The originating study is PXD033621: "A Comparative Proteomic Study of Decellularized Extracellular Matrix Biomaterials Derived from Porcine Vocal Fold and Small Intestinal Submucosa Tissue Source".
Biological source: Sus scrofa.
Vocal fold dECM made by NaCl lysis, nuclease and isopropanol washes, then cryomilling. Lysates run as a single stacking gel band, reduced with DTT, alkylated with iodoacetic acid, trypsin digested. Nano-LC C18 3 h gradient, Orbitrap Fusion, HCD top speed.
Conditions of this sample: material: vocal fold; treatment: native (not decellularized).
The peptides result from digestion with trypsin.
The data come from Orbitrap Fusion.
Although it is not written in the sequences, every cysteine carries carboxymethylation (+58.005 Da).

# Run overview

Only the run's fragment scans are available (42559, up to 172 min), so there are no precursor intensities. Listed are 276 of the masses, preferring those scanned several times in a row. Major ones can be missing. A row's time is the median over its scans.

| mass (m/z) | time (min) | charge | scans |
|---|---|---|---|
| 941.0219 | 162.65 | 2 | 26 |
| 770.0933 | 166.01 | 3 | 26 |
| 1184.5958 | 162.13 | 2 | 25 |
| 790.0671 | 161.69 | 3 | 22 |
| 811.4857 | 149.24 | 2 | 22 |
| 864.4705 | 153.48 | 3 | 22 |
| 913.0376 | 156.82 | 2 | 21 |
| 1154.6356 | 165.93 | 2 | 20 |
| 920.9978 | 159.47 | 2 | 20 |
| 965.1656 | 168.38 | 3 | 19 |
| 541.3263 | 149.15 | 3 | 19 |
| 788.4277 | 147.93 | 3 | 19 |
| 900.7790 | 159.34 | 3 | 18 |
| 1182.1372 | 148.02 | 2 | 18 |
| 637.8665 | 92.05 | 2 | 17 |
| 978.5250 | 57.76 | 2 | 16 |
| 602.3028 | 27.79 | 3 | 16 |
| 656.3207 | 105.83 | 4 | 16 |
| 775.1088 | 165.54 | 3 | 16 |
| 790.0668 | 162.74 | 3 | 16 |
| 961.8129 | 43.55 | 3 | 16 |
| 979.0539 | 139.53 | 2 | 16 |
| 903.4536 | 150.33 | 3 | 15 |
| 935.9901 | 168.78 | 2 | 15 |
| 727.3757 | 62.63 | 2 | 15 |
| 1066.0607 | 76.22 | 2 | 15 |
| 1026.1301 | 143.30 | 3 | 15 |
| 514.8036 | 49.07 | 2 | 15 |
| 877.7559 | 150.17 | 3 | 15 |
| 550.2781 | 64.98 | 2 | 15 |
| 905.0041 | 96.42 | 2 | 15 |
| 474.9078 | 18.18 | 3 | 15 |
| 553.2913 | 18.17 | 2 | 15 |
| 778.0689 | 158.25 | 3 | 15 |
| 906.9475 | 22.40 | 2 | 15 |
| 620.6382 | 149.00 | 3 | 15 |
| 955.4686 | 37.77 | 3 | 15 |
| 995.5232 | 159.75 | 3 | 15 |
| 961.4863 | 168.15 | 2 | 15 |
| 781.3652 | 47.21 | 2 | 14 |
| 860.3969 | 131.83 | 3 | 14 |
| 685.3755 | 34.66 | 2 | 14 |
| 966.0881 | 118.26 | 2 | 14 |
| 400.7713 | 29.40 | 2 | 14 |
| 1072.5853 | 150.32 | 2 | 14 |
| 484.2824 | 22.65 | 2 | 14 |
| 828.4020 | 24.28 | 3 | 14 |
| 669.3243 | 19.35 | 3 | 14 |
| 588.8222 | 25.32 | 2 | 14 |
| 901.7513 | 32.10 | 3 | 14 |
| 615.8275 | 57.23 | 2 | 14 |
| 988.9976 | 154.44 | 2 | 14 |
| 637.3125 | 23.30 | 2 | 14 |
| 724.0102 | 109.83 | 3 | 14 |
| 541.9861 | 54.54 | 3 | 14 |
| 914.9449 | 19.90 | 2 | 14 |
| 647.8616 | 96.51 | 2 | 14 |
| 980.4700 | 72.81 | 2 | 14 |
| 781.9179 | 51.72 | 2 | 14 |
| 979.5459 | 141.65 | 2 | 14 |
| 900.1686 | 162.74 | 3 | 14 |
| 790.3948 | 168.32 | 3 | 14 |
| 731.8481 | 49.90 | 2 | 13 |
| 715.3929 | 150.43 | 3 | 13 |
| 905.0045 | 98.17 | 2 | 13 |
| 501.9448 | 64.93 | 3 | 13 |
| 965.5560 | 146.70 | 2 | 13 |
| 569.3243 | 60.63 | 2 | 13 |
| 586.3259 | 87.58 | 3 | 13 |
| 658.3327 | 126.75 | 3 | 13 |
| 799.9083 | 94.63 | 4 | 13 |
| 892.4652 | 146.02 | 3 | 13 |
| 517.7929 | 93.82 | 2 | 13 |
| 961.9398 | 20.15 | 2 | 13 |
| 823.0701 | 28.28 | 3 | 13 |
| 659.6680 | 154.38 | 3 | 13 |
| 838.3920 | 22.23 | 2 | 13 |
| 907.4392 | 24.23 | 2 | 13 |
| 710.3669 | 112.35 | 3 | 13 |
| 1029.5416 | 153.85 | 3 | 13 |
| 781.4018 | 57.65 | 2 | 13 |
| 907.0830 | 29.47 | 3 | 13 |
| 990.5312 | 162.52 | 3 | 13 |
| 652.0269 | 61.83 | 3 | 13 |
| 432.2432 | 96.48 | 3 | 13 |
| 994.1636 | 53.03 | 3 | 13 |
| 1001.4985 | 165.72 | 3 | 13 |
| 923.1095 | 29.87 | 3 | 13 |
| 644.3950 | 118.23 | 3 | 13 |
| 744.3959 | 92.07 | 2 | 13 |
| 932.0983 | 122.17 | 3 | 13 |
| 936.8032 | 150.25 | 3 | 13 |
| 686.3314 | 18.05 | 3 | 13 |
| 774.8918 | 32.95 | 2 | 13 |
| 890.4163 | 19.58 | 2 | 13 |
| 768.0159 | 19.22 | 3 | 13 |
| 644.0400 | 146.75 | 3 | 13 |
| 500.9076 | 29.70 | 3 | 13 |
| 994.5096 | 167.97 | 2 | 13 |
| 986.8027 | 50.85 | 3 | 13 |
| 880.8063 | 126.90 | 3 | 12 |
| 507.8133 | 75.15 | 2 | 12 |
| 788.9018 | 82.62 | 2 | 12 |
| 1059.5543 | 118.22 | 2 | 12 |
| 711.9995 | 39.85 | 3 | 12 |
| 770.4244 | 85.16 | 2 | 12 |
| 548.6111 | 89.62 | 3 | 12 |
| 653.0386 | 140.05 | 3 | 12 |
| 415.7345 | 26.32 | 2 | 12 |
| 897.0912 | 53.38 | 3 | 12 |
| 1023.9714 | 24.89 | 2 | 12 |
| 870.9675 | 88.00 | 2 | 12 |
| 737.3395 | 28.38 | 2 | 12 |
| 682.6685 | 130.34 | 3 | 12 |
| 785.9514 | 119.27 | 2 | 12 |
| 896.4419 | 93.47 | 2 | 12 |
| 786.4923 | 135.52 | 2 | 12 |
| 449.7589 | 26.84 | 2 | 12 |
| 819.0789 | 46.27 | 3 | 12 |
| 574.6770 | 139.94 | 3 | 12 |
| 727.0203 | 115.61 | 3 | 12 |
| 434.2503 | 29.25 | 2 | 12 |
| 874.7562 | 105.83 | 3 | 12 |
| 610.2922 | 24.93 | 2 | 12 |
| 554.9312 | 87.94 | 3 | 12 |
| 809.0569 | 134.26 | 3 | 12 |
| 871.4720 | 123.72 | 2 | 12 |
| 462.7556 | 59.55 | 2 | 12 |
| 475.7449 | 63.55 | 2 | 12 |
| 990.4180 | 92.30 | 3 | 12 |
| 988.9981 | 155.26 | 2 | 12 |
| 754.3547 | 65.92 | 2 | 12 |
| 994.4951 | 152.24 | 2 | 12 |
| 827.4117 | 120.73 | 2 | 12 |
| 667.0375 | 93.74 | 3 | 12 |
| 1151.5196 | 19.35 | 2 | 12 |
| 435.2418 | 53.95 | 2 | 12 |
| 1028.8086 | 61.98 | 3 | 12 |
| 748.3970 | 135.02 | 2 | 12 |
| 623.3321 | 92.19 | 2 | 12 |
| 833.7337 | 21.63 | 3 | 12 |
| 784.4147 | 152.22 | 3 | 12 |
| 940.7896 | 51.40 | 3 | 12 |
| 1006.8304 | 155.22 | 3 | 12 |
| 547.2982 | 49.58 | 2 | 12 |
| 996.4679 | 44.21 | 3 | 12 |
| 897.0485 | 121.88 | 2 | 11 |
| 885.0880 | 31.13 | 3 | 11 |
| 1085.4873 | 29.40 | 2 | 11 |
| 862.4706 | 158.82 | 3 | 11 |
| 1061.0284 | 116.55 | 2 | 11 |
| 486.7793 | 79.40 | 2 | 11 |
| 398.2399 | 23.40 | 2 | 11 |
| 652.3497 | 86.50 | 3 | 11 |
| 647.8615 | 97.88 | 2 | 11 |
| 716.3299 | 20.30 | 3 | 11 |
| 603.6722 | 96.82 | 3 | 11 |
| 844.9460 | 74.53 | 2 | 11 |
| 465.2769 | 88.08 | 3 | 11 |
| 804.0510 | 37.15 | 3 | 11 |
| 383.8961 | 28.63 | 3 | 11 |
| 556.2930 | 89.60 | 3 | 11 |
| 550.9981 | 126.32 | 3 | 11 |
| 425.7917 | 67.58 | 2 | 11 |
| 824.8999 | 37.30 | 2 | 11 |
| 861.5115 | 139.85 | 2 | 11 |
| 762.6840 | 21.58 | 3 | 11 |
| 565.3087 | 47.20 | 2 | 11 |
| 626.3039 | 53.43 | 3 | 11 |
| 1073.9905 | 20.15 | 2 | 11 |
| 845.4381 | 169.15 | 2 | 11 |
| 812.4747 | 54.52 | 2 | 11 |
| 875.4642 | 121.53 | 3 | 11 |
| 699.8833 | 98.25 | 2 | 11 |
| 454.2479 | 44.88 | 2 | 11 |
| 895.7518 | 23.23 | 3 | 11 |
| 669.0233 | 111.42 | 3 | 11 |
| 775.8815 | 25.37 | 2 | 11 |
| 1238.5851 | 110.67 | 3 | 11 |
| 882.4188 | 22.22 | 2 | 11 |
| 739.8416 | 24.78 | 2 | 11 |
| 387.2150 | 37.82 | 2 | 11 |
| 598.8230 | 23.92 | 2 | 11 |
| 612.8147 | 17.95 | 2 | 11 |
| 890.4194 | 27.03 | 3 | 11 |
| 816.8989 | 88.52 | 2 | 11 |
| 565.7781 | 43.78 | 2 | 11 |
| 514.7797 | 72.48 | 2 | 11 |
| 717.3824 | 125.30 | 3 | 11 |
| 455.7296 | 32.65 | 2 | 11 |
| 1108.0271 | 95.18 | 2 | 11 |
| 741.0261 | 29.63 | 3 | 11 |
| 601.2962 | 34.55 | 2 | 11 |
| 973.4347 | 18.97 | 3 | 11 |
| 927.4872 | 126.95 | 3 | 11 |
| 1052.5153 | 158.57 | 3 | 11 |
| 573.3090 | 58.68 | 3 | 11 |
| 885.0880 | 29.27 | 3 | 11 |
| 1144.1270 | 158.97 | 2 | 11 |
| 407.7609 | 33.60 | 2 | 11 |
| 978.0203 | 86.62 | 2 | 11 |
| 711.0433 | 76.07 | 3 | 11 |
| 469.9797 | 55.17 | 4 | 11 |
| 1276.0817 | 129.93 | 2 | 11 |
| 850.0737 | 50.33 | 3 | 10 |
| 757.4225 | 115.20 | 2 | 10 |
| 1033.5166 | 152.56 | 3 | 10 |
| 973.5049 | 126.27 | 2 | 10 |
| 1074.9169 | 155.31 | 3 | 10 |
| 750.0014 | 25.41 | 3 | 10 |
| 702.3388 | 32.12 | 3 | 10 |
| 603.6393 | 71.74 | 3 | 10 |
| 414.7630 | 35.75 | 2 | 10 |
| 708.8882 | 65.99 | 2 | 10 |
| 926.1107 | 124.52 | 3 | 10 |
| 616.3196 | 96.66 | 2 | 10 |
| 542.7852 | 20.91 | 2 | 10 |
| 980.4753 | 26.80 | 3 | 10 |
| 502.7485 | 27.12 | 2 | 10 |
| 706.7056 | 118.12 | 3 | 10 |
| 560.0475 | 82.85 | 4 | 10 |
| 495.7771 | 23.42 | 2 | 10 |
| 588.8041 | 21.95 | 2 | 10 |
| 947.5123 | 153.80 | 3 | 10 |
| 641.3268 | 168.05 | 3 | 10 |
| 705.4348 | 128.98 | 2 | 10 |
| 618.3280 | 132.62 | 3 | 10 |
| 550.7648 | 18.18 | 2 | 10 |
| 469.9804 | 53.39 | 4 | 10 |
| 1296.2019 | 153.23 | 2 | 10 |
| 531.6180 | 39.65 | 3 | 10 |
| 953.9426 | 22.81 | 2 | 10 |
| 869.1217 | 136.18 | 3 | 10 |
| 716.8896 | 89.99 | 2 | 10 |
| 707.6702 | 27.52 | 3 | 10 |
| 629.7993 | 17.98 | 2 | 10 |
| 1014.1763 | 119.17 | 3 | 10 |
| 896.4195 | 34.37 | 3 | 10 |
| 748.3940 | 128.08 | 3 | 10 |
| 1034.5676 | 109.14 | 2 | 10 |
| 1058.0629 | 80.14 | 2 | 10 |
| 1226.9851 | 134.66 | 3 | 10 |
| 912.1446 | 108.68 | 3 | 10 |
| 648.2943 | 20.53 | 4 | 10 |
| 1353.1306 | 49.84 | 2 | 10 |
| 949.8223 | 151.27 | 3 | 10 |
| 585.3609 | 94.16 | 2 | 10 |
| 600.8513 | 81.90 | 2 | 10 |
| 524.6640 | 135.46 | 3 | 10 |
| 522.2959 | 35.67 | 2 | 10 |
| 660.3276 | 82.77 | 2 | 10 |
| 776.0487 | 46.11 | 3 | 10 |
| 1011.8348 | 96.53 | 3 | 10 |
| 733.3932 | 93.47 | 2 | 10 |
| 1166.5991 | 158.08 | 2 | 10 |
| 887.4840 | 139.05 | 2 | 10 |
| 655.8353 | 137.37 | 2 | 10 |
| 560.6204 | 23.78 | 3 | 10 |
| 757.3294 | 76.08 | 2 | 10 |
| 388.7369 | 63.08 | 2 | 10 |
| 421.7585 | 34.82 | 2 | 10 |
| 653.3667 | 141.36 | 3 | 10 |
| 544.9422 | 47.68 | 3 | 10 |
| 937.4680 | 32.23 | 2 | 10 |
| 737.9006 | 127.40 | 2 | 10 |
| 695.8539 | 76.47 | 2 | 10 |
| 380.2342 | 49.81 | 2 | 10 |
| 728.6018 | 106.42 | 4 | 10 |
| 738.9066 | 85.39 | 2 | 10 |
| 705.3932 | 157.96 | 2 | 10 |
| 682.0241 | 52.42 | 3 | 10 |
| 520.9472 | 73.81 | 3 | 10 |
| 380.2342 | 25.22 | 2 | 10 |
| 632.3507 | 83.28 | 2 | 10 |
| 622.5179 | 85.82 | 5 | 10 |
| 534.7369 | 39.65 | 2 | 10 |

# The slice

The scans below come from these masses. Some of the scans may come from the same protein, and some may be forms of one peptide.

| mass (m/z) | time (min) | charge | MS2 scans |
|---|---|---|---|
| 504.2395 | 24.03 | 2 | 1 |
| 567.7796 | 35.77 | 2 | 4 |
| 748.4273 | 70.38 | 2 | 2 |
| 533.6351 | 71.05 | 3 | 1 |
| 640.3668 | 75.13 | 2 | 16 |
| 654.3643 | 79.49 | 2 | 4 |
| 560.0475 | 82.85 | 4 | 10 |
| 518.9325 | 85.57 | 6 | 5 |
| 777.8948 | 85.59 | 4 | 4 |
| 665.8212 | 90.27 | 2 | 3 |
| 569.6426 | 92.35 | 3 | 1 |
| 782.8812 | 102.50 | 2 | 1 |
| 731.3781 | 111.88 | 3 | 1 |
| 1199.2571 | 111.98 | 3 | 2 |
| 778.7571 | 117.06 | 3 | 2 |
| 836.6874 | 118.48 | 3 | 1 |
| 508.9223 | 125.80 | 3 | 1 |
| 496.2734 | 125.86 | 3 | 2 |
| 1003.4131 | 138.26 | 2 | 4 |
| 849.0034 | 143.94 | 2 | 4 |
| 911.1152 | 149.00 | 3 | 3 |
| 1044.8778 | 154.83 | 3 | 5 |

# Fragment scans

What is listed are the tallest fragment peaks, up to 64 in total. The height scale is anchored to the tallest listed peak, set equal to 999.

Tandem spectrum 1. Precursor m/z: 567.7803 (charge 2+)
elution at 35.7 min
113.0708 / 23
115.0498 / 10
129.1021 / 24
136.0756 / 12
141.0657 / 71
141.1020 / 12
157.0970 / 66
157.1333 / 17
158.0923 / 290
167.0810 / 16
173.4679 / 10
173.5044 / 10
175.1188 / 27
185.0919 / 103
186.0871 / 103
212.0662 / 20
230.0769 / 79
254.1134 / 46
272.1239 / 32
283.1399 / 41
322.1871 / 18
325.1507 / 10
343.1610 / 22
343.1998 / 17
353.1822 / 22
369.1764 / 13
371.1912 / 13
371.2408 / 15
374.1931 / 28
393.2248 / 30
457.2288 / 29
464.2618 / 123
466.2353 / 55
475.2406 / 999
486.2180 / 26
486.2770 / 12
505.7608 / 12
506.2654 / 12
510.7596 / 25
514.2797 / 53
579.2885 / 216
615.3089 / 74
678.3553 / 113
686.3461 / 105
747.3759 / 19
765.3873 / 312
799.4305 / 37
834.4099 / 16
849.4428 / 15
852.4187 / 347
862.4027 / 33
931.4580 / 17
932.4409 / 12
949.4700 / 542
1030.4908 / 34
Fragment ions:
- 175.1188: y1+ +R
- 322.1871: y2+ +F
- 393.2248: y3+ +A
- 464.2618: y4+ +A
- 579.2885: y5+ +D
- 678.3553: y6+ +V
- 765.3873: y7+ +S
- 852.4187: y8+ +S
- 949.4700: y9+ +P
- 475.2406: y9++
- 510.7596: y10++ +A
- 186.0871: b2+ +NA
- 283.1399: b3+ +P
- 747.3759: y7-H2O+
- 374.1931: y7-H2O++
- 834.4099: y8-H2O+
- 931.4580: y9-H2O+
- 932.4409: y9-NH3+
- 466.2353: y9-H2O++
- 158.0923: a2+
- 157.0970: int. PS-CO
- 167.0810: int. PS-H2O
- 185.0919: int. PS
- 254.1134: int. PSS-H2O
- 272.1239: int. PSS
- 343.1610: int. APSS
- 371.1912: int. PSSV
- 486.2180: int. PSSVD
Possible peptides:
1) NAPSSVDAAFR (very high)

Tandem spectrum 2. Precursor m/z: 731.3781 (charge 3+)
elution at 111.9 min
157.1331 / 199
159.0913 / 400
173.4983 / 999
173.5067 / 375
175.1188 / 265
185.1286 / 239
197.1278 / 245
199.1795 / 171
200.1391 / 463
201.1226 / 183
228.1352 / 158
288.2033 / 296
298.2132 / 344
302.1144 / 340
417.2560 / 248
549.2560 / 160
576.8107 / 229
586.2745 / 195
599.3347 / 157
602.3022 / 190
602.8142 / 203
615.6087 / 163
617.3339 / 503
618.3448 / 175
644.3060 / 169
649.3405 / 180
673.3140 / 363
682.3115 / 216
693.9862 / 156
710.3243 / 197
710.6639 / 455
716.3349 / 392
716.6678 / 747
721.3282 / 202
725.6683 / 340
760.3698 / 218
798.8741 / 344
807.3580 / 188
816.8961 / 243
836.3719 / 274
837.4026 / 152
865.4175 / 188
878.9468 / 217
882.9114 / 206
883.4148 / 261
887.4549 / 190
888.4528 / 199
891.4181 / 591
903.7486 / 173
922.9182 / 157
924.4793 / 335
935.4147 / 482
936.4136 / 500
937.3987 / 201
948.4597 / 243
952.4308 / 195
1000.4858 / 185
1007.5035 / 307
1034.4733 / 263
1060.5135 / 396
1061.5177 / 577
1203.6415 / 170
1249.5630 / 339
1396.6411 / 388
Fragment ions:
- 175.1188: y1+ +R
- 586.2745: y4+ +HLC
- 673.3140: y5+ +S
- 836.3719: y6+ +Y
- 1249.5630: y10+
- 1396.6411: y11+ +F
- 798.8741: y13++ +SL
- 891.4181: y15++ +GQ
- 185.1286: b2+ +LA
- 298.2132: b3+ +L
- 882.9114: y15-NH3++
- 157.1331: a2+
- 883.4148: y15-NH3++ iso1
Possible peptides:
1) LALIGQSLFGQEVYSHLCR (very high)

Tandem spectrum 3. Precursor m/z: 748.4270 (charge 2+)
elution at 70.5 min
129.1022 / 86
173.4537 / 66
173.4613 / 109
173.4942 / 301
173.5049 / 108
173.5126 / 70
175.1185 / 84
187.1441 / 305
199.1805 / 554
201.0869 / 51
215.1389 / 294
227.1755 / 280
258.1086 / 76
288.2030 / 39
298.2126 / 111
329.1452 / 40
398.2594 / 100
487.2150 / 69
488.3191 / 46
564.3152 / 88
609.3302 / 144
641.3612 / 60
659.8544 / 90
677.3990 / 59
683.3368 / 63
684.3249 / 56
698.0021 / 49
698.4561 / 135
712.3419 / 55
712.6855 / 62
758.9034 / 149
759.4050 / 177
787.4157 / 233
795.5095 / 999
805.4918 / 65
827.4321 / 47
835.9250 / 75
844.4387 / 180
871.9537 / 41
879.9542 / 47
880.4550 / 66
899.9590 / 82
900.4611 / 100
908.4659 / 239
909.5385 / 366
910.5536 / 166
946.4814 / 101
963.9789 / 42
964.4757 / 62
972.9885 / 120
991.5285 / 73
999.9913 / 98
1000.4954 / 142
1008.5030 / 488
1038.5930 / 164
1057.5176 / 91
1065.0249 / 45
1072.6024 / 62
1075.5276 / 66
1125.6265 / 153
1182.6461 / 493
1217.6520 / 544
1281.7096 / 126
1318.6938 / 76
Fragment ions:
- 175.1185: y1+ +R
- 288.2030: y2+ +I
- 488.3191: y4+ +TV
- 698.4561: y6+ +PL
- 795.5095: y7+ +P
- 398.2594: y7++
- 1038.5930: y9+ +EN
- 1125.6265: y10+ +S
- 1182.6461: y11+ +G
- 1281.7096: y12+ +V
- 641.3612: y12++
- 215.1389: b2+ +TL
- 683.3368: b7-H2O+
- 684.3249: b7-NH3+
- 187.1441: a2+
Possible peptides:
1) TLVGSENPPLTVIR (very high)
Apparently also in the isolation window: IIAEGANGPTTPEADKIFLER (3+, m/z 748.06): b2+ 227.1755, b3+ 298.2126, y4+ 564.3152, y5+ 677.3990, y6+ 805.4918, y10+ 1217.6520, y11+ 1318.6938

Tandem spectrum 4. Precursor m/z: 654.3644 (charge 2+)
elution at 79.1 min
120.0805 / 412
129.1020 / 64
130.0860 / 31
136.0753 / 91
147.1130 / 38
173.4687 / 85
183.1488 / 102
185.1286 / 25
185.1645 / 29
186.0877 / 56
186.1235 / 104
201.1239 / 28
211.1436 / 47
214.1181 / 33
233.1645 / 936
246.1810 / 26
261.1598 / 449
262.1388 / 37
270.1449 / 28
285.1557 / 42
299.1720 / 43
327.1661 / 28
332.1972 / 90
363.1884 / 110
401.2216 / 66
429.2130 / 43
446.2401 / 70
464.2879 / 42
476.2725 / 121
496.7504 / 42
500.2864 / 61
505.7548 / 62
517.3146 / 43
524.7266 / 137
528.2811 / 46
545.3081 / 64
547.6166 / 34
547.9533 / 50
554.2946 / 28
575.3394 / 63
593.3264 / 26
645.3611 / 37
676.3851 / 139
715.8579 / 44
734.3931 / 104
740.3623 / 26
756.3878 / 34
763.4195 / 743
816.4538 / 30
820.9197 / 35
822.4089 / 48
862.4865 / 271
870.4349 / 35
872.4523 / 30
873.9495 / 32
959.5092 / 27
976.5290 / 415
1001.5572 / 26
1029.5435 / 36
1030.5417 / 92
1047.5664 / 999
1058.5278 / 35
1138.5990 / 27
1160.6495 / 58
Fragment ions:
- 147.1130: y1+ +K
- 262.1388: y2+ +S[Formyl]
- 363.1884: y3+ +T
- 476.2725: y4+ +L
- 575.3394: y5+ +V
- 676.3851: y6+ +T
- 763.4195: y7+ +S
- 862.4865: y8+ +V
- 976.5290: y9+ +N
- 1047.5664: y10+ +A
- 1160.6495: y11+ +L
- 261.1598: b2+ +FL
- 332.1972: b3+ +A
- 446.2401: b4+ +N
- 545.3081: b5+ +V
- 129.1020: y1-H2O+
- 130.0860: y1-NH3+
- 959.5092: y9-NH3+
- 1030.5417: y10-NH3+
- 429.2130: b4-NH3+
- 528.2811: b5-NH3+
- 233.1645: a2+
- 517.3146: a5+
- 645.3611: precursor-H2O++
- 185.1286: int. LA
- 186.0877: int. AN
- 186.1235: int. NV-CO
- 201.1239: int. TV
- 214.1181: int. NV
- 285.1557: int. ANV
- 299.1720: int. LAN
- 120.0805: imm(F)
Possible peptides:
1) FLANVSTVLTS[Formyl]K (high)

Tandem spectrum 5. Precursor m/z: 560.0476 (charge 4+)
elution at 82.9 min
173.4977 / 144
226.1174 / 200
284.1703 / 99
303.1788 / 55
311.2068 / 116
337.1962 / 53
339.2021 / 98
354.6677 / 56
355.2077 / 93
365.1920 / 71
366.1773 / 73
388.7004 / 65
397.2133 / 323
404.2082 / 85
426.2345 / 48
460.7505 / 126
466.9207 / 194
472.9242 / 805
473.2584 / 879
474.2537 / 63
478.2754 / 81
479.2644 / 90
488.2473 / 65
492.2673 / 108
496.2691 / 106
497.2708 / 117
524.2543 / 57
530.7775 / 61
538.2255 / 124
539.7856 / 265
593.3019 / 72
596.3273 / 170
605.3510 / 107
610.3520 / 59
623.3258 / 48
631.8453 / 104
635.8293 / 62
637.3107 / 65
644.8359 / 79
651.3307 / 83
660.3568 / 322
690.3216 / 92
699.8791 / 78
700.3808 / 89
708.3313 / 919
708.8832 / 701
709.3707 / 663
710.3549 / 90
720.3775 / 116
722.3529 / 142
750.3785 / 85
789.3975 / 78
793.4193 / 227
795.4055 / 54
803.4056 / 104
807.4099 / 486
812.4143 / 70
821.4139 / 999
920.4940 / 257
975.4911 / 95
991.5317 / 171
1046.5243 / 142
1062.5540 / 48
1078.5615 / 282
Fragment ions:
- 284.1703: y2+ +HK
- 355.2077: y3+ +A
- 492.2673: y4+ +H
- 605.3510: y5+ +L
- 303.1788: y5++
- 720.3775: y6+ +D
- 807.4099: y7+ +S
- 404.2082: y7++
- 920.4940: y8+ +L
- 460.7505: y8++
- 991.5317: y9+ +A
- 496.2691: y9++
- 1078.5615: y10+ +S
- 539.7856: y10++
- 596.3273: y11++ +L
- 631.8453: y12++ +A
- 660.3568: y13++ +G
- 708.8832: y14++ +P
- 472.9242: y14+++
- 365.1920: b4+
- 478.2754: b5+ +L
- 593.3019: b6+ +D
- 708.3313: b7+ +D
- 354.6677: b7++
- 821.4139: b8+ +L
- 975.4911: b10+ +PG
- 488.2473: b10++
- 1046.5243: b11+ +A
- 337.1962: y3-H2O+
- 474.2537: y4-H2O+
- 789.3975: y7-H2O+
- 530.7775: y10-H2O++
- 623.3258: y12-NH3++
- 699.8791: y14-H2O++
- 690.3216: b7-H2O+
- 803.4056: b8-H2O+
- 793.4193: a8+
- 226.1174: int. PGA
- 339.2021: int. LPGA
- 366.1773: int. HLD
- 426.2345: int. PGALS
- 497.2708: int. PGALSA
- 473.2584: y14+++ iso1
- 700.3808: y14-H2O++ iso1
Possible peptides:
1) AVGHLDDLPGALSALSDLHAHK (very high)

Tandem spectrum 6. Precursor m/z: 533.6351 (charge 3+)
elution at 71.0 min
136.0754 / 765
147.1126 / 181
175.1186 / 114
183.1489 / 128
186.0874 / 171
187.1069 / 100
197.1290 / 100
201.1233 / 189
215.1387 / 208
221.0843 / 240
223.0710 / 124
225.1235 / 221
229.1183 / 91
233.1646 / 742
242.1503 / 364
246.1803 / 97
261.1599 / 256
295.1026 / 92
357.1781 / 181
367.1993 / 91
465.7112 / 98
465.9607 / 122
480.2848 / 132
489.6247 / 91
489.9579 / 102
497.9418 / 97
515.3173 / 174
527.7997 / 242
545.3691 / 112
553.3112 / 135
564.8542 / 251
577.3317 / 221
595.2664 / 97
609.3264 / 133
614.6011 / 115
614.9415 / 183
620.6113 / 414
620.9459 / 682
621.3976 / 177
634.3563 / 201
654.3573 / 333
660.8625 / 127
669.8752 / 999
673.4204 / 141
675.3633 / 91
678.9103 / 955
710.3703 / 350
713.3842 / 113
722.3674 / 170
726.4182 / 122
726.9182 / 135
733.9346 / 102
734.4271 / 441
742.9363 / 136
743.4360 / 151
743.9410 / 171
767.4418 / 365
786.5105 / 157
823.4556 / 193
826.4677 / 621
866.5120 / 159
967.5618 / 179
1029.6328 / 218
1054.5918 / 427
Compared with scan 4, the neutral mass is about 291.17 Da heavier. Shared peaks include scan 4's b2+. Moved by the same mass: scan 4's y2+ to 553.3112 (y4+ here), y3+ to 654.3573 (y5+ here), y4+ to 767.4418 (y6+ here), y5+ to 866.5120 (y7+ here), y6+ to 967.5618 (y8+ here).
Fragment ions:
- 175.1186: y1+ +R
- 553.3112: y4+ +SKY
- 654.3573: y5+ +T
- 767.4418: y6+ +L
- 866.5120: y7+ +V
- 967.5618: y8+ +T
- 1054.5918: y9+ +S
- 527.7997: y9++
- 577.3317: y10++ +V
- 634.3563: y11++ +N
- 669.8752: y12++ +A
- 726.4182: y13++ +L
- 261.1599: b2+ +FL
- 660.8625: y12-H2O++
- 233.1646: a2+
- 136.0754: imm(Y)
- 726.9182: y13++ iso1
Possible peptides:
1) FLANVSTVLTSKYR (very high)

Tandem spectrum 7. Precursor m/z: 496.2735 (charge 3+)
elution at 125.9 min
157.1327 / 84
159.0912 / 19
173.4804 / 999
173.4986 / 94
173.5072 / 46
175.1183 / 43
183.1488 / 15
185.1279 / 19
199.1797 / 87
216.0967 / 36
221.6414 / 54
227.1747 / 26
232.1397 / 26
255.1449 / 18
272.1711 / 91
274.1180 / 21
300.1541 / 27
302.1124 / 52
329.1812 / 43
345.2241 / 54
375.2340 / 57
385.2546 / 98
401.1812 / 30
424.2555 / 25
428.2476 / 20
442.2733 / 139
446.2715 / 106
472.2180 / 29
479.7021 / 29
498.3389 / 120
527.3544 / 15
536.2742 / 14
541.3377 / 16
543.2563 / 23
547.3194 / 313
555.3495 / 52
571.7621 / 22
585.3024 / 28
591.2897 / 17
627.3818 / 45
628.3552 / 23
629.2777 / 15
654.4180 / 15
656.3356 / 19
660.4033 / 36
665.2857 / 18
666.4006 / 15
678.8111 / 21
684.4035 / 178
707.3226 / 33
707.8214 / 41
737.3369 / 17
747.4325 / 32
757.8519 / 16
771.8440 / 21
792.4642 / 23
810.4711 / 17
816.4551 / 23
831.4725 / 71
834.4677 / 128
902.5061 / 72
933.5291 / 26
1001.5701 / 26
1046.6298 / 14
Fragment ions:
- 175.1183: y1+ +R
- 272.1711: y2+ +P
- 385.2546: y3+ +I
- 498.3389: y4+ +I
- 627.3818: y5+ +E
- 684.4035: y6+ +G
- 831.4725: y7+ +F
- 902.5061: y8+ +A
- 1001.5701: y9+ +V
- 185.1279: b2+ +AI
- 300.1541: b3+ +D
- 585.3024: b5+ +WV
- 656.3356: b6+ +A
- 255.1449: y2-NH3+
- 157.1327: a2+
- 401.1812: int. DWV
- 472.2180: int. DWVA
- 159.0912: imm(W)
Possible peptides:
1) AIDWVAFGEIIPR (very high)
Apparently also in the isolation window: LISQIVSSITASLR (3+, m/z 496.63): b2+ 227.1747, y3+ 375.2340, y4+ 446.2715, y5+ 547.3194, b5+ 555.3495, b6+ 654.4180, y6+ 660.4033, y7+ 747.4325, y8+ 834.4677, y9+ 933.5291

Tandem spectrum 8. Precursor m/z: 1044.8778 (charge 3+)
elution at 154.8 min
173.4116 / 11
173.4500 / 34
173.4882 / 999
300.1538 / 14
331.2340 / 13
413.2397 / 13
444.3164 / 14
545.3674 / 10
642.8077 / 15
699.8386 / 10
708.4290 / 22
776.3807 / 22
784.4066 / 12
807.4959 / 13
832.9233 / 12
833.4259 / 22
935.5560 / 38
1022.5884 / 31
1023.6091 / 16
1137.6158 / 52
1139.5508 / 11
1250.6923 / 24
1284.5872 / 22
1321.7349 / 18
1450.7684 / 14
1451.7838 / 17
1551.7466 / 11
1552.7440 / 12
Fragment ions:
- 331.2340: y3+ +ALK
- 444.3164: y4+ +L
- 545.3674: y5+ +T
- 708.4290: y6+ +Y
- 807.4959: y7+ +V
- 935.5560: y9+ +GA
- 1022.5884: y10+ +S
- 1137.6158: y11+ +D
- 1250.6923: y12+ +L
- 1321.7349: y13+ +A
- 1450.7684: y14+ +E
- 300.1538: b3+ +LAD
- 413.2397: b4+ +L
- 784.4066: b7+ +LEE
- 1284.5872: b11+
- 1551.7466: b14-H2O+
- 1552.7440: b14-NH3+
- 1451.7838: y14+ iso1
Possible peptides:
1) LADLLEENQEELATIEALDSGAVYTLALK (very high)

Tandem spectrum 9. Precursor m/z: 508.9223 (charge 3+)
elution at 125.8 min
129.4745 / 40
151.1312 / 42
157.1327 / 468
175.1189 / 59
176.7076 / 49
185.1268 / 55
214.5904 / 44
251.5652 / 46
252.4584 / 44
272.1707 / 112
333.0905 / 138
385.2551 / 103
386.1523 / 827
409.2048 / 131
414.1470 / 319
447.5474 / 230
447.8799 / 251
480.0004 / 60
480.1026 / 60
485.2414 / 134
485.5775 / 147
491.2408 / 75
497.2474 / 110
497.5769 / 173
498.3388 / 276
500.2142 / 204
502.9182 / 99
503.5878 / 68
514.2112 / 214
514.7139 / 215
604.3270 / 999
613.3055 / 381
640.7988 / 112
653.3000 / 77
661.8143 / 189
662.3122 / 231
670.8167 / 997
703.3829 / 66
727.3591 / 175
Relative to scan 7, the neutral mass is about 37.95 Da heavier. Shared peaks include scan 7's b2+, y1+, y2+, y3+ and y4+.
Fragment ions:
- 175.1189: y1+ +R
- 272.1707: y2+ +P
- 385.2551: y3+ +I
- 498.3388: y4+ +I
- 613.3055: y10++
- 409.2048: y10+++
- 670.8167: y11++ +D
- 447.5474: y11+++
- 727.3591: y12++ +I
- 485.2414: y12+++
- 185.1268: b2+ +AI
- 661.8143: y11-H2O++
- 157.1327: a2+
- 502.9182: precursor-H2O+++
- 447.8799: y11+++ iso1
- 485.5775: y12+++ iso1
- 662.3122: y11-H2O++ iso1
Possible peptides:
1) AIDWVAFGEIIPR + a calcium ion in place of two protons (+37.947 Da) (site open) (high)

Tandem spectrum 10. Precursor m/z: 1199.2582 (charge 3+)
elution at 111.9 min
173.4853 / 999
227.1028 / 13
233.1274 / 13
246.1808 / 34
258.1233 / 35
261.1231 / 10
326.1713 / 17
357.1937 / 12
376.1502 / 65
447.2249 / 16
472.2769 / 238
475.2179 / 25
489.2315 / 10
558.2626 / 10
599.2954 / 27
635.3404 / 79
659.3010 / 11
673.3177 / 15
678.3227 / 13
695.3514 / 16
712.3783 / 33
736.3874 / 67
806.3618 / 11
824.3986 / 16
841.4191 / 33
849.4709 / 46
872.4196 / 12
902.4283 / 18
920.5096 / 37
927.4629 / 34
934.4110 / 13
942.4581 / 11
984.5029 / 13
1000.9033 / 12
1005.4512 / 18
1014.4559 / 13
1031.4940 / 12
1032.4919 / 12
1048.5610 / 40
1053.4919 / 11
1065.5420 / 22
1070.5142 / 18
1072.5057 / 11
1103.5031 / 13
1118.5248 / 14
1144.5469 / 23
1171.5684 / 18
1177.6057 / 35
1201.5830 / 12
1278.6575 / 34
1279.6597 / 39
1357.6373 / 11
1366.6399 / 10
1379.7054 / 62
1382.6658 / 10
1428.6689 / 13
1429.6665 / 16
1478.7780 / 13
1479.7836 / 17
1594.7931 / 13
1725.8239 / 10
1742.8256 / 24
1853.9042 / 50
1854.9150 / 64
Fragment ions:
- 246.1808: y2+ +VK
- 472.2769: y4+ +PE
- 635.3404: y5+ +Y
- 736.3874: y6+ +T
- 849.4709: y7+ +L
- 920.5096: y8+ +A
- 1048.5610: y9+ +Q
- 1177.6057: y10+ +E
- 1278.6575: y11+ +T
- 1379.7054: y12+ +T
- 1478.7780: y13+ +V
- 1853.9042: y16+ +PYD
- 927.4629: y16++
- 258.1233: b2+ +AW
- 357.1937: b3+ +V
- 599.2954: b5+ +NQ
- 712.3783: b6+ +L
- 841.4191: b7+ +E
- 942.4581: b8+ +T
- 1070.5142: b9+ +Q
- 1171.5684: b10+ +T
- 1357.6373: b12+ +GE
- 1428.6689: b13+ +A
- 1742.8256: b16+ +SNL
- 695.3514: b6-NH3+
- 824.3986: b7-NH3+
- 1053.4919: b9-NH3+
- 1725.8239: b16-NH3+
- 227.1028: int. PE
- 233.1274: int. PY-CO
- 261.1231: int. PY
- 326.1713: int. PEV
- 376.1502: int. PYD
- 475.2179: int. PYDV
- 489.2315: int. LPYD
- 1279.6597: y11+ iso1
- 1429.6665: b13+ iso1
- 1479.7836: y13+ iso1
- 1854.9150: y16+ iso1
Possible peptides:
1) AWVNQLETQTGEASNLPYDVTTEQALTYPEVK (very high)

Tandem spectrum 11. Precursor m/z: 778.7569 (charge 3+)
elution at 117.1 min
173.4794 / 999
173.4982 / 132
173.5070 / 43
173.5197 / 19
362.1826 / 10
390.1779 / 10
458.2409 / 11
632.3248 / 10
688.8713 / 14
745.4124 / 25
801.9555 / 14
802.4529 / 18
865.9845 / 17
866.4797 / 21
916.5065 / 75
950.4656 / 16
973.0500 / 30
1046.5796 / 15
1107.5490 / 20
Fragment ions:
- 1107.5490: y11+
- 632.3248: y12++ +R
- 688.8713: y13++ +L
- 745.4124: y14++ +L
- 801.9555: y15++ +I
- 865.9845: y16++ +Q
- 916.5065: y17++ +T
- 973.0500: y18++ +I
- 1046.5796: y19++ +F
- 390.1779: b4+
- 362.1826: a4+
- 802.4529: y15++ iso1
- 866.4797: y16++ iso1
Possible peptides:
1) GANFITQILLRPGASDLTGSFR (high)

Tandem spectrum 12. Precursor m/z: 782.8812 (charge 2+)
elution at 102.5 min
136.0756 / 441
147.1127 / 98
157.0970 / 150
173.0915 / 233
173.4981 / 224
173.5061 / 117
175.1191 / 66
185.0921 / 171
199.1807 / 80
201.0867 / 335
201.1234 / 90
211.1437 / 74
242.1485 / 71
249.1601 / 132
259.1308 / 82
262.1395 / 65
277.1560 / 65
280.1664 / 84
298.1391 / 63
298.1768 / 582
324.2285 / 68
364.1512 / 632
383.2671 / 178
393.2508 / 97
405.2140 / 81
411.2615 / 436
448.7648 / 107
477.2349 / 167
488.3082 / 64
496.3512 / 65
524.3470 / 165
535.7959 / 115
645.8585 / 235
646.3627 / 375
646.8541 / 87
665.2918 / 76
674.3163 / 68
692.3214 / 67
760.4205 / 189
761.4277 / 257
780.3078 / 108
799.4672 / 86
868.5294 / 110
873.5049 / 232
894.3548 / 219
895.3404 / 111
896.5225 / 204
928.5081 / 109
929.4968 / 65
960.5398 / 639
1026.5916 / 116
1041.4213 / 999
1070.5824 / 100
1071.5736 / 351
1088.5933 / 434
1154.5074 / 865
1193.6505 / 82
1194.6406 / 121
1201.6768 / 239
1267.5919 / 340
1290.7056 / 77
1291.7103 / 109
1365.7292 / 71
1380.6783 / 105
Fragment ions:
- 147.1127: y1+ +K
- 262.1395: y2+ +D
- 780.3078: y6+
- 894.3548: y7+ +N
- 1041.4213: y8+ +F
- 1154.5074: y9+ +I
- 1267.5919: y10+ +L
- 1380.6783: y11+ +L
- 185.0921: b2+ +SP
- 298.1768: b3+ +L
- 411.2615: b4+ +L
- 524.3470: b5+ +I
- 280.1664: b3-H2O+
- 393.2508: b4-H2O+
- 157.0970: a2+
- 383.2671: a4+
- 496.3512: a5+
- 324.2285: int. PLL
Possible peptides:
1) SPLLIFNDCELDK (very high)

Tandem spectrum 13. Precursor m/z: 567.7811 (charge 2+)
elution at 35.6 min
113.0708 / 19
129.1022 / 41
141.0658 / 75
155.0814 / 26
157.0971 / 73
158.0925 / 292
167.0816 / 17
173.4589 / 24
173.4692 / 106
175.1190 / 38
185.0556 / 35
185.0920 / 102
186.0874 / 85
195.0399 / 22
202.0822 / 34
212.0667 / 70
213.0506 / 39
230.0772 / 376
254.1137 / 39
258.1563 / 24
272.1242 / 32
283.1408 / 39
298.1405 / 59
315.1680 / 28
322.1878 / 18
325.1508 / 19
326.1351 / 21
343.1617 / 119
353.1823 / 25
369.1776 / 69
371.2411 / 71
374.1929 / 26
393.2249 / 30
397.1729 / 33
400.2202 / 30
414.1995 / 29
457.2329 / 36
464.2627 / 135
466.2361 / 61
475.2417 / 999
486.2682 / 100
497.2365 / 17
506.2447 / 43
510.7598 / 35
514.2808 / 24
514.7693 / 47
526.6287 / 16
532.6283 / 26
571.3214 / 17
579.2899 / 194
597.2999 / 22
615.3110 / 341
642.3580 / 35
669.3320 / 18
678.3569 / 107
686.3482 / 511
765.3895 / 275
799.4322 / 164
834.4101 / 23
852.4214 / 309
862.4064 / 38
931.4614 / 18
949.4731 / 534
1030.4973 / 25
Same precursor as scan 1 and at about the same time. Recurring here: that scan's y4+, y5+, y6+, y7+, y8+, y9+, y9++ and y10++.
Fragment ions:
- 175.1190: y1+ +R
- 322.1878: y2+ +F
- 393.2249: y3+ +A
- 464.2627: y4+ +A
- 579.2899: y5+ +D
- 678.3569: y6+ +V
- 765.3895: y7+ +S
- 852.4214: y8+ +S
- 949.4731: y9+ +P
- 475.2417: y9++
- 510.7598: y10++ +A
- 186.0874: b2+ +NA
- 283.1408: b3+ +P
- 374.1929: y7-H2O++
- 834.4101: y8-H2O+
- 931.4614: y9-H2O+
- 466.2361: y9-H2O++
- 158.0925: a2+
- 157.0971: int. PS-CO
- 167.0816: int. PS-H2O
- 185.0920: int. PS
- 254.1137: int. PSS-H2O
- 272.1242: int. PSS
- 343.1617: int. APSS
Possible peptides:
1) NAPSSVDAAFR (very high)

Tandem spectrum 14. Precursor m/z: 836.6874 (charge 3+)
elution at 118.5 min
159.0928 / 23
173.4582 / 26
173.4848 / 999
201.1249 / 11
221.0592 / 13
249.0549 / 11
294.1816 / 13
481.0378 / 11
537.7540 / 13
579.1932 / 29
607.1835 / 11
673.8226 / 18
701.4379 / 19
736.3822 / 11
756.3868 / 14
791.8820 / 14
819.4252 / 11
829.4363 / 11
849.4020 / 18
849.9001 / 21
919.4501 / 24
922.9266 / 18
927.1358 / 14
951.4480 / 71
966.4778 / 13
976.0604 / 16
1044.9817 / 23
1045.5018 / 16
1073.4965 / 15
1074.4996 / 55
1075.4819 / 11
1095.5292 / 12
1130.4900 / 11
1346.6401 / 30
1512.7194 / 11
Fragment ions:
- 294.1816: y2+ +FK
- 829.4363: y7+
- 966.4778: y8+ +H
- 1095.5292: y9+ +E
- 791.8820: y14++
- 849.4020: y15++ +D
- 922.9266: y16++ +F
- 951.4480: y17++ +G
- 1130.4900: y20++ +DGW
- 249.0549: b2+ +CS
- 607.1835: b5+ +DGW
- 221.0592: a2+
- 159.0928: imm(W)
- 849.9001: y15++ iso1
Possible peptides:
1) CSDGWGFDASTLDEHGAM[Oxidation]LFFK (high)

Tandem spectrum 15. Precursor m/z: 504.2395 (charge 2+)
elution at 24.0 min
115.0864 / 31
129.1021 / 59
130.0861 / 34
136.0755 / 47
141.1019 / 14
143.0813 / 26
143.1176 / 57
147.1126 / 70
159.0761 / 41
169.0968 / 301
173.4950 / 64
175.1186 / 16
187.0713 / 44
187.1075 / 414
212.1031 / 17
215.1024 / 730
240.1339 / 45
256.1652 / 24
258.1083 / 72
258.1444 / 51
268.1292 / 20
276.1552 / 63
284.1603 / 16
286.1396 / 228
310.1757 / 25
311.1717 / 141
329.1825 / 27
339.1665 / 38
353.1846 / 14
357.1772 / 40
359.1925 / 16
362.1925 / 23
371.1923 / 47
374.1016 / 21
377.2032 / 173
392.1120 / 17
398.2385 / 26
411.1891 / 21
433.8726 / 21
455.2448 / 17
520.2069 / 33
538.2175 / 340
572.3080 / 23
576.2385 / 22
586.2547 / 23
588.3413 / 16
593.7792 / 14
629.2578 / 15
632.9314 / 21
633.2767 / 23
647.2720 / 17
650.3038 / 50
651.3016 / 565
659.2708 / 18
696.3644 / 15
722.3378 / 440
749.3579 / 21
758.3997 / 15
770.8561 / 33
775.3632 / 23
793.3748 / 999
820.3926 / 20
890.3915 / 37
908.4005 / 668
Fragment ions:
- 147.1126: y1+ +K
- 276.1552: y2+ +E
- 377.2032: y3+ +T
- 538.2175: y4+ +C
- 651.3016: y5+ +L
- 722.3378: y6+ +A
- 793.3748: y7+ +A
- 908.4005: y8+ +D
- 215.1024: b2+ +VD
- 286.1396: b3+ +A
- 357.1772: b4+ +A
- 129.1021: y1-H2O+
- 130.0861: y1-NH3+
- 359.1925: y3-H2O+
- 520.2069: y4-H2O+
- 775.3632: y7-H2O+
- 890.3915: y8-H2O+
- 268.1292: b3-H2O+
- 339.1665: b4-H2O+
- 187.1075: a2+
- 258.1444: a3+
- 329.1825: a4+
- 115.0864: int. AA-CO
- 143.0813: int. AA
- 159.0761: int. DA-CO
- 187.0713: int. DA
- 256.1652: int. AAL
- 258.1083: int. DAA
- 371.1923: int. DAAL
- 374.1016: int. CTE-H2O
- 392.1120: int. CTE
Possible peptides:
1) VDAALCTEK (very high)

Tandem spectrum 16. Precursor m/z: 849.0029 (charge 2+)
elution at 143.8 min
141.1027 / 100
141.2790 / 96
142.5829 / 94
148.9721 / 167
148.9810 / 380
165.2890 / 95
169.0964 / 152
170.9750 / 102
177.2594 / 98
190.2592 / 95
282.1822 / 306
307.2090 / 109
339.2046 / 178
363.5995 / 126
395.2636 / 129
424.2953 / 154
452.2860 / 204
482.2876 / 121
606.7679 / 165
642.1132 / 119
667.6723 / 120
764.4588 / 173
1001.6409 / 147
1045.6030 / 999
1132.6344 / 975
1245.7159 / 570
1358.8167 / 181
Fragment ions:
- 1045.6030: y9+
- 1132.6344: y10+ +S
- 1245.7159: y11+ +L
- 339.2046: b4+
- 452.2860: b5+ +L
- 141.1027: int. PA-CO
- 169.0964: int. PA
- 282.1822: int. IPA
- 395.2636: int. IPAL
Possible peptides:
1) GIPALLSPELLYALAR (high)

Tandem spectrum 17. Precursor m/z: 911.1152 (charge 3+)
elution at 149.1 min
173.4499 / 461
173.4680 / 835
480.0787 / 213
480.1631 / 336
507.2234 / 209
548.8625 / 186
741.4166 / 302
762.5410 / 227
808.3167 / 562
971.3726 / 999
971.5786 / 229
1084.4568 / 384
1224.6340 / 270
Fragment ions:
- 507.2234: y4+
- 808.3167: y7+ +GDE
- 971.3726: y8+ +Y
- 1084.4568: y9+ +L
- 741.4166: b7+
Possible peptides:
1) LALQPAFPEGSLFYLLYGDECAQK (low)

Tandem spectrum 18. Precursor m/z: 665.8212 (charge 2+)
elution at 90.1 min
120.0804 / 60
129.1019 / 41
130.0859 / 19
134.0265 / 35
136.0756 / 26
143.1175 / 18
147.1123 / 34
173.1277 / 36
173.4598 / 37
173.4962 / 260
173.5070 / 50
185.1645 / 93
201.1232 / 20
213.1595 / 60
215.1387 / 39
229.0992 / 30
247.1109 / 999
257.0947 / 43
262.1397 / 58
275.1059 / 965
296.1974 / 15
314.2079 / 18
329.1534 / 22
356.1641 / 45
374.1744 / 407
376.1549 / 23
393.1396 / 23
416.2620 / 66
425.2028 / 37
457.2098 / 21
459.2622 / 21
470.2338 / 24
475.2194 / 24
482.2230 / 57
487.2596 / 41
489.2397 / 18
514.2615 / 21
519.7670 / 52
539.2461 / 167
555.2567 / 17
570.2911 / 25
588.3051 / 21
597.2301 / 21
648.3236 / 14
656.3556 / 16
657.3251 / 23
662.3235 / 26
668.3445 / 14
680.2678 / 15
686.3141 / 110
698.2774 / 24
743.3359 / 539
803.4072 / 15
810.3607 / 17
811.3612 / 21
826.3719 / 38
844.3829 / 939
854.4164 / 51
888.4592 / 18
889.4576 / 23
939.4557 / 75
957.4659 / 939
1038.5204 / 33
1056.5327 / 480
Fragment ions:
- 147.1123: y1+ +K
- 262.1397: y2+ +D
- 425.2028: y3+ +Y
- 482.2230: y4+ +G
- 539.2461: y5+ +G
- 686.3141: y6+ +F
- 743.3359: y7+ +G
- 844.3829: y8+ +T
- 957.4659: y9+ +L
- 1056.5327: y10+ +V
- 275.1059: b2+ +CL
- 374.1744: b3+ +V
- 487.2596: b4+ +L
- 588.3051: b5+ +T
- 129.1019: y1-H2O+
- 130.0859: y1-NH3+
- 826.3719: y8-H2O+
- 939.4557: y9-H2O+
- 470.2338: y9-H2O++
- 1038.5204: y10-H2O+
- 519.7670: y10-H2O++
- 257.0947: b2-H2O+
- 356.1641: b3-H2O+
- 570.2911: b5-H2O+
- 134.0265: a1+
- 247.1109: a2+
- 459.2622: a4+
- 185.1645: int. LV-CO
- 213.1595: int. LV
- 215.1387: int. LT
- 296.1974: int. VLT-H2O
- 314.2079: int. VLT
- 393.1396: int. GGYD
- 120.0804: imm(F)
- 136.0756: imm(Y)
Possible peptides:
1) CLVLTGFGGYDK (very high)

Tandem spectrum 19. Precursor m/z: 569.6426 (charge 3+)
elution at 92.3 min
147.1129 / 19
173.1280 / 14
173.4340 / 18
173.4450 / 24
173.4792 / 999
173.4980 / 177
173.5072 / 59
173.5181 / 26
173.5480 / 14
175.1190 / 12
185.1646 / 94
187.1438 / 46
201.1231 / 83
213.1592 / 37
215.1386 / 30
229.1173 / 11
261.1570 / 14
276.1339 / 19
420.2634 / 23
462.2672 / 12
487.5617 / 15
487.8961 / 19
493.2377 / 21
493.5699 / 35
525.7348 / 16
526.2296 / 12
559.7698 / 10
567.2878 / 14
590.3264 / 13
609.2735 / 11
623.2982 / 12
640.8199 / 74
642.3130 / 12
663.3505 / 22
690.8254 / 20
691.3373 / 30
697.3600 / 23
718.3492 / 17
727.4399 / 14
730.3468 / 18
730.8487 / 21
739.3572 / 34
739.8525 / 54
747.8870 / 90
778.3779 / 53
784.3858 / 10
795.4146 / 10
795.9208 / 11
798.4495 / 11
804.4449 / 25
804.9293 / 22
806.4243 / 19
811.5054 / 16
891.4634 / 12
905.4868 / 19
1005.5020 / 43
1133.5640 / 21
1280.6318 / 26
Fragment ions:
- 147.1129: y1+ +K
- 663.3505: y5+
- 778.3779: y6+ +D
- 891.4634: y7+ +I
- 1005.5020: y8+ +N
- 1133.5640: y9+ +Q
- 567.2878: y9++
- 1280.6318: y10+ +F
- 640.8199: y10++
- 697.3600: y11++ +L
- 747.8870: y12++ +T
- 213.1592: b2+ +VL
- 795.4146: y13-H2O++
- 795.9208: y13-NH3++
- 798.4495: b7-H2O+
- 185.1646: a2+
Possible peptides:
1) VLTLFQNIDNCLKK (very high)

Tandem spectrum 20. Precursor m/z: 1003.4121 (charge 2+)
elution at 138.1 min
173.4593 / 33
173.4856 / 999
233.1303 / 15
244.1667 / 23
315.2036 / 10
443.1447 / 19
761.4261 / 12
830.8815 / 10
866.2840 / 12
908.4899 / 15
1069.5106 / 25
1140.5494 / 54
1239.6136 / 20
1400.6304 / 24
Fragment ions:
- 244.1667: y2+ +PK
- 315.2036: y3+ +A
- 761.4261: y7+
- 908.4899: y8+ +F
- 1069.5106: y9+ +C
- 1140.5494: y10+ +A
- 1239.6136: y11+ +V
- 1400.6304: y12+ +C
- 830.8815: y14++ +PY
- 443.1447: b4+
- 866.2840: b7+ +YCV
Possible peptides:
1) DDDPYCVACFGELFAPK (very high)

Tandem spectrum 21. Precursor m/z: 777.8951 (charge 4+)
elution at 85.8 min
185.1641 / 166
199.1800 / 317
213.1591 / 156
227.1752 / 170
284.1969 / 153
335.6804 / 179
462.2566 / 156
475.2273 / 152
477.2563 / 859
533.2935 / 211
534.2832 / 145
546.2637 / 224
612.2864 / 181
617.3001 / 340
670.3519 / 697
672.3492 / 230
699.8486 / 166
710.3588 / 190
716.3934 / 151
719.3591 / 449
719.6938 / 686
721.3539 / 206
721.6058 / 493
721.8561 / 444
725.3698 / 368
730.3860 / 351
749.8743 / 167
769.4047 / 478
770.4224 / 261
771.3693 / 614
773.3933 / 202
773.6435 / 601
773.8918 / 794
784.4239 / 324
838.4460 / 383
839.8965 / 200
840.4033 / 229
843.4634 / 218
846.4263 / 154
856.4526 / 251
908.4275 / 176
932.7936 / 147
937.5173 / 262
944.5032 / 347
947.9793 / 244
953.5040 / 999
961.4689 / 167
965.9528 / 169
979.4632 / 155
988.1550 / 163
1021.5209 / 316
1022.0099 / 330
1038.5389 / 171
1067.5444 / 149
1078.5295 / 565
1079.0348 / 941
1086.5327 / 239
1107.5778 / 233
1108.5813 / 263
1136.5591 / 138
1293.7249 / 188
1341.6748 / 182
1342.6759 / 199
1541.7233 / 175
Fragment ions:
- 462.2566: y4+
- 533.2935: y5+ +A
- 670.3519: y6+ +H
- 335.6804: y6++
- 856.4526: y8+ +SV
- 953.5040: y9+ +P
- 477.2563: y9++
- 1067.5444: y10+ +N
- 534.2832: y10++
- 1541.7233: y14+
- 771.3693: y14++
- 839.8965: y15++ +H
- 908.4275: y16++ +H
- 979.4632: y18++ +AA
- 1086.5327: y20++ +TL
- 961.4689: y26+++
- 721.3539: y26++++
- 227.1752: b2+ +LL
- 612.2864: b5+ +SHC
- 725.3698: b6+ +L
- 838.4460: b7+ +L
- 937.5173: b8+ +V
- 1293.7249: b12+
- 784.4239: b14++ +HH
- 947.9793: b17++ +PDD
- 1021.5209: b18++ +F
- 1078.5295: b19++ +N
- 719.3591: b19+++
- 988.1550: b27+++
- 199.1800: a2+
- 773.3933: precursor-H2O++++
- 773.6435: precursor-NH3++++
- 185.1641: int. LV-CO
- 213.1591: int. LV
- 719.6938: b19+++ iso1
- 721.6058: y26++++ iso1
- 721.8561: y26++++ iso2
- 773.8918: precursor-NH3++++ iso1
- 840.4033: y15++ iso1
- 1079.0348: b19++ iso1
Possible peptides:
1) LLSHCLLVTLAAHHPDDFNPSVHASLDK (very high)

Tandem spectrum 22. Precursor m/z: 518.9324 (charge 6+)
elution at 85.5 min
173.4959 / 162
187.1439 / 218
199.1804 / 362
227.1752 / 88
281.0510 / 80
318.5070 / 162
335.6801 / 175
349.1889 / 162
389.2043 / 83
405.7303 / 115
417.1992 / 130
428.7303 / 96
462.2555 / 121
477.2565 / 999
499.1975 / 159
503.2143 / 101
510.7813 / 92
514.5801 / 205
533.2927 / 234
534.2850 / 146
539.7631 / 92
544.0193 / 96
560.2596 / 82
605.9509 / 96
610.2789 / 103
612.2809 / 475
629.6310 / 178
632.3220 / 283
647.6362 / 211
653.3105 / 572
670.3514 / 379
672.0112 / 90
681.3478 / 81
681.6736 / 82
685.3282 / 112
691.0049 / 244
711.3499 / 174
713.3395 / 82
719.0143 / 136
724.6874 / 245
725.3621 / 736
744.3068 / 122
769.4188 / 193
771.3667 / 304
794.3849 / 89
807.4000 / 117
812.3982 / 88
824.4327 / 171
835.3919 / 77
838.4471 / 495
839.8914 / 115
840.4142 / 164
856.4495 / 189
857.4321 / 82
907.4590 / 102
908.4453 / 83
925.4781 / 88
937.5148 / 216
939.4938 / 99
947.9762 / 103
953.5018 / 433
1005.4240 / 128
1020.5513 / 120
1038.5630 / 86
Same neutral mass as scan 21, at another charge and at about the same time. Shared peaks include scan 21's y5+, y6+, y6++, y8+, y9+, y9++, y14++ and y15++.
Fragment ions:
- 462.2555: y4+
- 533.2927: y5+ +A
- 670.3514: y6+ +H
- 335.6801: y6++
- 769.4188: y7+ +V
- 856.4495: y8+ +S
- 428.7303: y8++
- 953.5018: y9+ +P
- 477.2565: y9++
- 318.5070: y9+++
- 771.3667: y14++
- 514.5801: y14+++
- 839.8914: y15++ +H
- 560.2596: y15+++
- 605.9509: y16+++ +H
- 629.6310: y17+++ +A
- 653.3105: y18+++ +A
- 691.0049: y19+++ +L
- 724.6874: y20+++ +T
- 227.1752: b2+ +LL
- 612.2809: b5+ +SHC
- 725.3621: b6+ +L
- 838.4471: b7+ +L
- 937.5148: b8+ +V
- 1038.5630: b9+ +T
- 947.9762: b17++
- 632.3220: b17+++
- 681.3478: b18+++ +F
- 1020.5513: b9-H2O+
- 510.7813: b9-H2O++
- 199.1804: a2+
- 417.1992: int. AAHH
- 499.1975: int. LSHC
Possible peptides:
1) LLSHCLLVTLAAHHPDDFNPSVHASLDK (very high)

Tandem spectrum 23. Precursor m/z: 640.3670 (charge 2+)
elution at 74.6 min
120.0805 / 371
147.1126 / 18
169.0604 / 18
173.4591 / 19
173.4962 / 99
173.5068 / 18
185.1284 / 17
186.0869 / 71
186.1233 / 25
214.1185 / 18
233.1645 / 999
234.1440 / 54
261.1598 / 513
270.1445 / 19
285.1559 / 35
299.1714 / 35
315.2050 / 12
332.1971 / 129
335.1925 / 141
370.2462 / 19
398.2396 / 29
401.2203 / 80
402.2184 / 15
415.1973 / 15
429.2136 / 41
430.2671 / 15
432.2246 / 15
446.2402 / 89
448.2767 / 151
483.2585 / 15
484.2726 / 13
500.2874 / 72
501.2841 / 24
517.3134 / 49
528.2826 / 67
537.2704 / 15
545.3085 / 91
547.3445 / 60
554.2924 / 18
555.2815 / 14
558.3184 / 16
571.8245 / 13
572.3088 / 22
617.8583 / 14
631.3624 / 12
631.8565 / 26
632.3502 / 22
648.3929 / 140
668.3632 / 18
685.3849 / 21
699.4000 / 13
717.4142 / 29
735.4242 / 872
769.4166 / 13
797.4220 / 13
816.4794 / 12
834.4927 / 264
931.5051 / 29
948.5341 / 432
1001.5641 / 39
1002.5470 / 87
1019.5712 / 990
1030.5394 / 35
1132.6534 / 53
Compared with scan 4, the neutral mass is about 27.99 Da lighter. The peaks in common include scan 4's b2+, b3+, b4+, b5+ and y1+. Moved by the same mass: scan 4's y2+ to 234.1440, y3+ to 335.1925, y4+ to 448.2767, y5+ to 547.3445, y6+ to 648.3929.
Fragment ions:
- 147.1126: y1+ +K
- 234.1440: y2+ +S
- 335.1925: y3+ +T
- 448.2767: y4+ +L
- 547.3445: y5+ +V
- 648.3929: y6+ +T
- 735.4242: y7+ +S
- 834.4927: y8+ +V
- 948.5341: y9+ +N
- 1019.5712: y10+ +A
- 1132.6534: y11+ +L
- 261.1598: b2+ +FL
- 332.1971: b3+ +A
- 446.2402: b4+ +N
- 545.3085: b5+ +V
- 430.2671: y4-H2O+
- 717.4142: y7-H2O+
- 816.4794: y8-H2O+
- 931.5051: y9-NH3+
- 1001.5641: y10-H2O+
- 1002.5470: y10-NH3+
- 501.2841: y10-H2O++
- 558.3184: y11-NH3++
- 429.2136: b4-NH3+
- 528.2826: b5-NH3+
- 233.1645: a2+
- 517.3134: a5+
- 631.3624: precursor-H2O++
- 631.8565: precursor-NH3++
- 185.1284: int. LA
- 186.0869: int. AN
- 186.1233: int. NV-CO
- 214.1185: int. NV
- 285.1559: int. ANV
- 299.1714: int. LAN
- 398.2396: int. LANV
- 120.0805: imm(F)
Possible peptides:
1) FLANVSTVLTSK (very high)

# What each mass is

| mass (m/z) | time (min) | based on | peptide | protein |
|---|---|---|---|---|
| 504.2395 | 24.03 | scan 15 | VDAALCTEK | HPX |
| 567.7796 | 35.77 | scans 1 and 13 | NAPSSVDAAFR | HPX |
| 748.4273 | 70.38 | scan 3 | TLVGSENPPLTVIR | IQGAP2 |
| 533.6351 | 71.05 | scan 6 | FLANVSTVLTSKYR | HBA (or a close relative) |
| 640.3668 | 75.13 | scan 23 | FLANVSTVLTSK | HBA (or a close relative) |
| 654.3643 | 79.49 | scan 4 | FLANVSTVLTS[Formyl]K | HBA (or a close relative) |
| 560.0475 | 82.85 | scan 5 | AVGHLDDLPGALSALSDLHAHK | HBA (or a close relative) |
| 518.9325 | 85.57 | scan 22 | LLSHCLLVTLAAHHPDDFNPSVHASLDK | HBA (or a close relative) |
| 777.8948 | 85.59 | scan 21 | LLSHCLLVTLAAHHPDDFNPSVHASLDK | HBA (or a close relative) |
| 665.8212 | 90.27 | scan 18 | CLVLTGFGGYDK | VAT1 |
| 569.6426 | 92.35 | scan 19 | VLTLFQNIDNCLKK | ARMC10 |
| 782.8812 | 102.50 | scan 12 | SPLLIFNDCELDK | formyltetrahydrofolate dehydrogenase (A0A480RJA2) |
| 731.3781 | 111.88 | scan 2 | LALIGQSLFGQEVYSHLCR | formyltetrahydrofolate dehydrogenase (A0A480RJA2) |
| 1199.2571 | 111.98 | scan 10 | AWVNQLETQTGEASNLPYDVTTEQALTYPEVK | IQGAP2 |
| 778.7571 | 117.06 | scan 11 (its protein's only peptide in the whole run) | GANFITQILLRPGASDLTGSFR | DPM1 (rests on one peptide) |
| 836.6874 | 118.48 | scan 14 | CSDGWGFDASTLDEHGAM[Oxidation]LFFK | HPX |
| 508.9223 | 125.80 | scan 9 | AIDWVAFGEIIPR, carrying a calcium ion in place of two protons (+37.947 Da) at an undetermined site | ATP5PD |
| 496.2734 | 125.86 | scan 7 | AIDWVAFGEIIPR | ATP5PD |
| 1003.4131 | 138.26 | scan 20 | DDDPYCVACFGELFAPK | FHL3 |
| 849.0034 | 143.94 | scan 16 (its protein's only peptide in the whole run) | GIPALLSPELLYALAR | FUOM (rests on one peptide) |
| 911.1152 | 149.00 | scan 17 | LALQPAFPEGSLFYLLYGDECAQK (uncertain) | ARMC10, if the peptide is right |
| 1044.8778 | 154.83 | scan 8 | LADLLEENQEELATIEALDSGAVYTLALK | formyltetrahydrofolate dehydrogenase (A0A480RJA2) |

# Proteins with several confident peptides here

- Scans 1, 13, 14 and 15: 3 peptides of Hemopexin (HPX, P50828). These scans cover residues 52-73, 94-104 and 396-404 of its 459 residues.
- Scans 2, 8 and 12: 3 peptides of formyltetrahydrofolate dehydrogenase (A0A480RJA2). These scans cover residues 25-43, 513-541 and 699-711 of its 939 residues.
- Scans 3 and 10: 2 peptides of IQ motif containing GTPase activating protein 2 (IQGAP2, A0A8D2A983). These scans cover residues 772-785 and 1010-1041 of its 1575 residues.
- Scans 4, 5, 6, 21, 22 and 23: 4 peptides of Hemoglobin subunit alpha (HBA, P01965). These scans cover residues 69-90 and 100-141 of its 141 residues.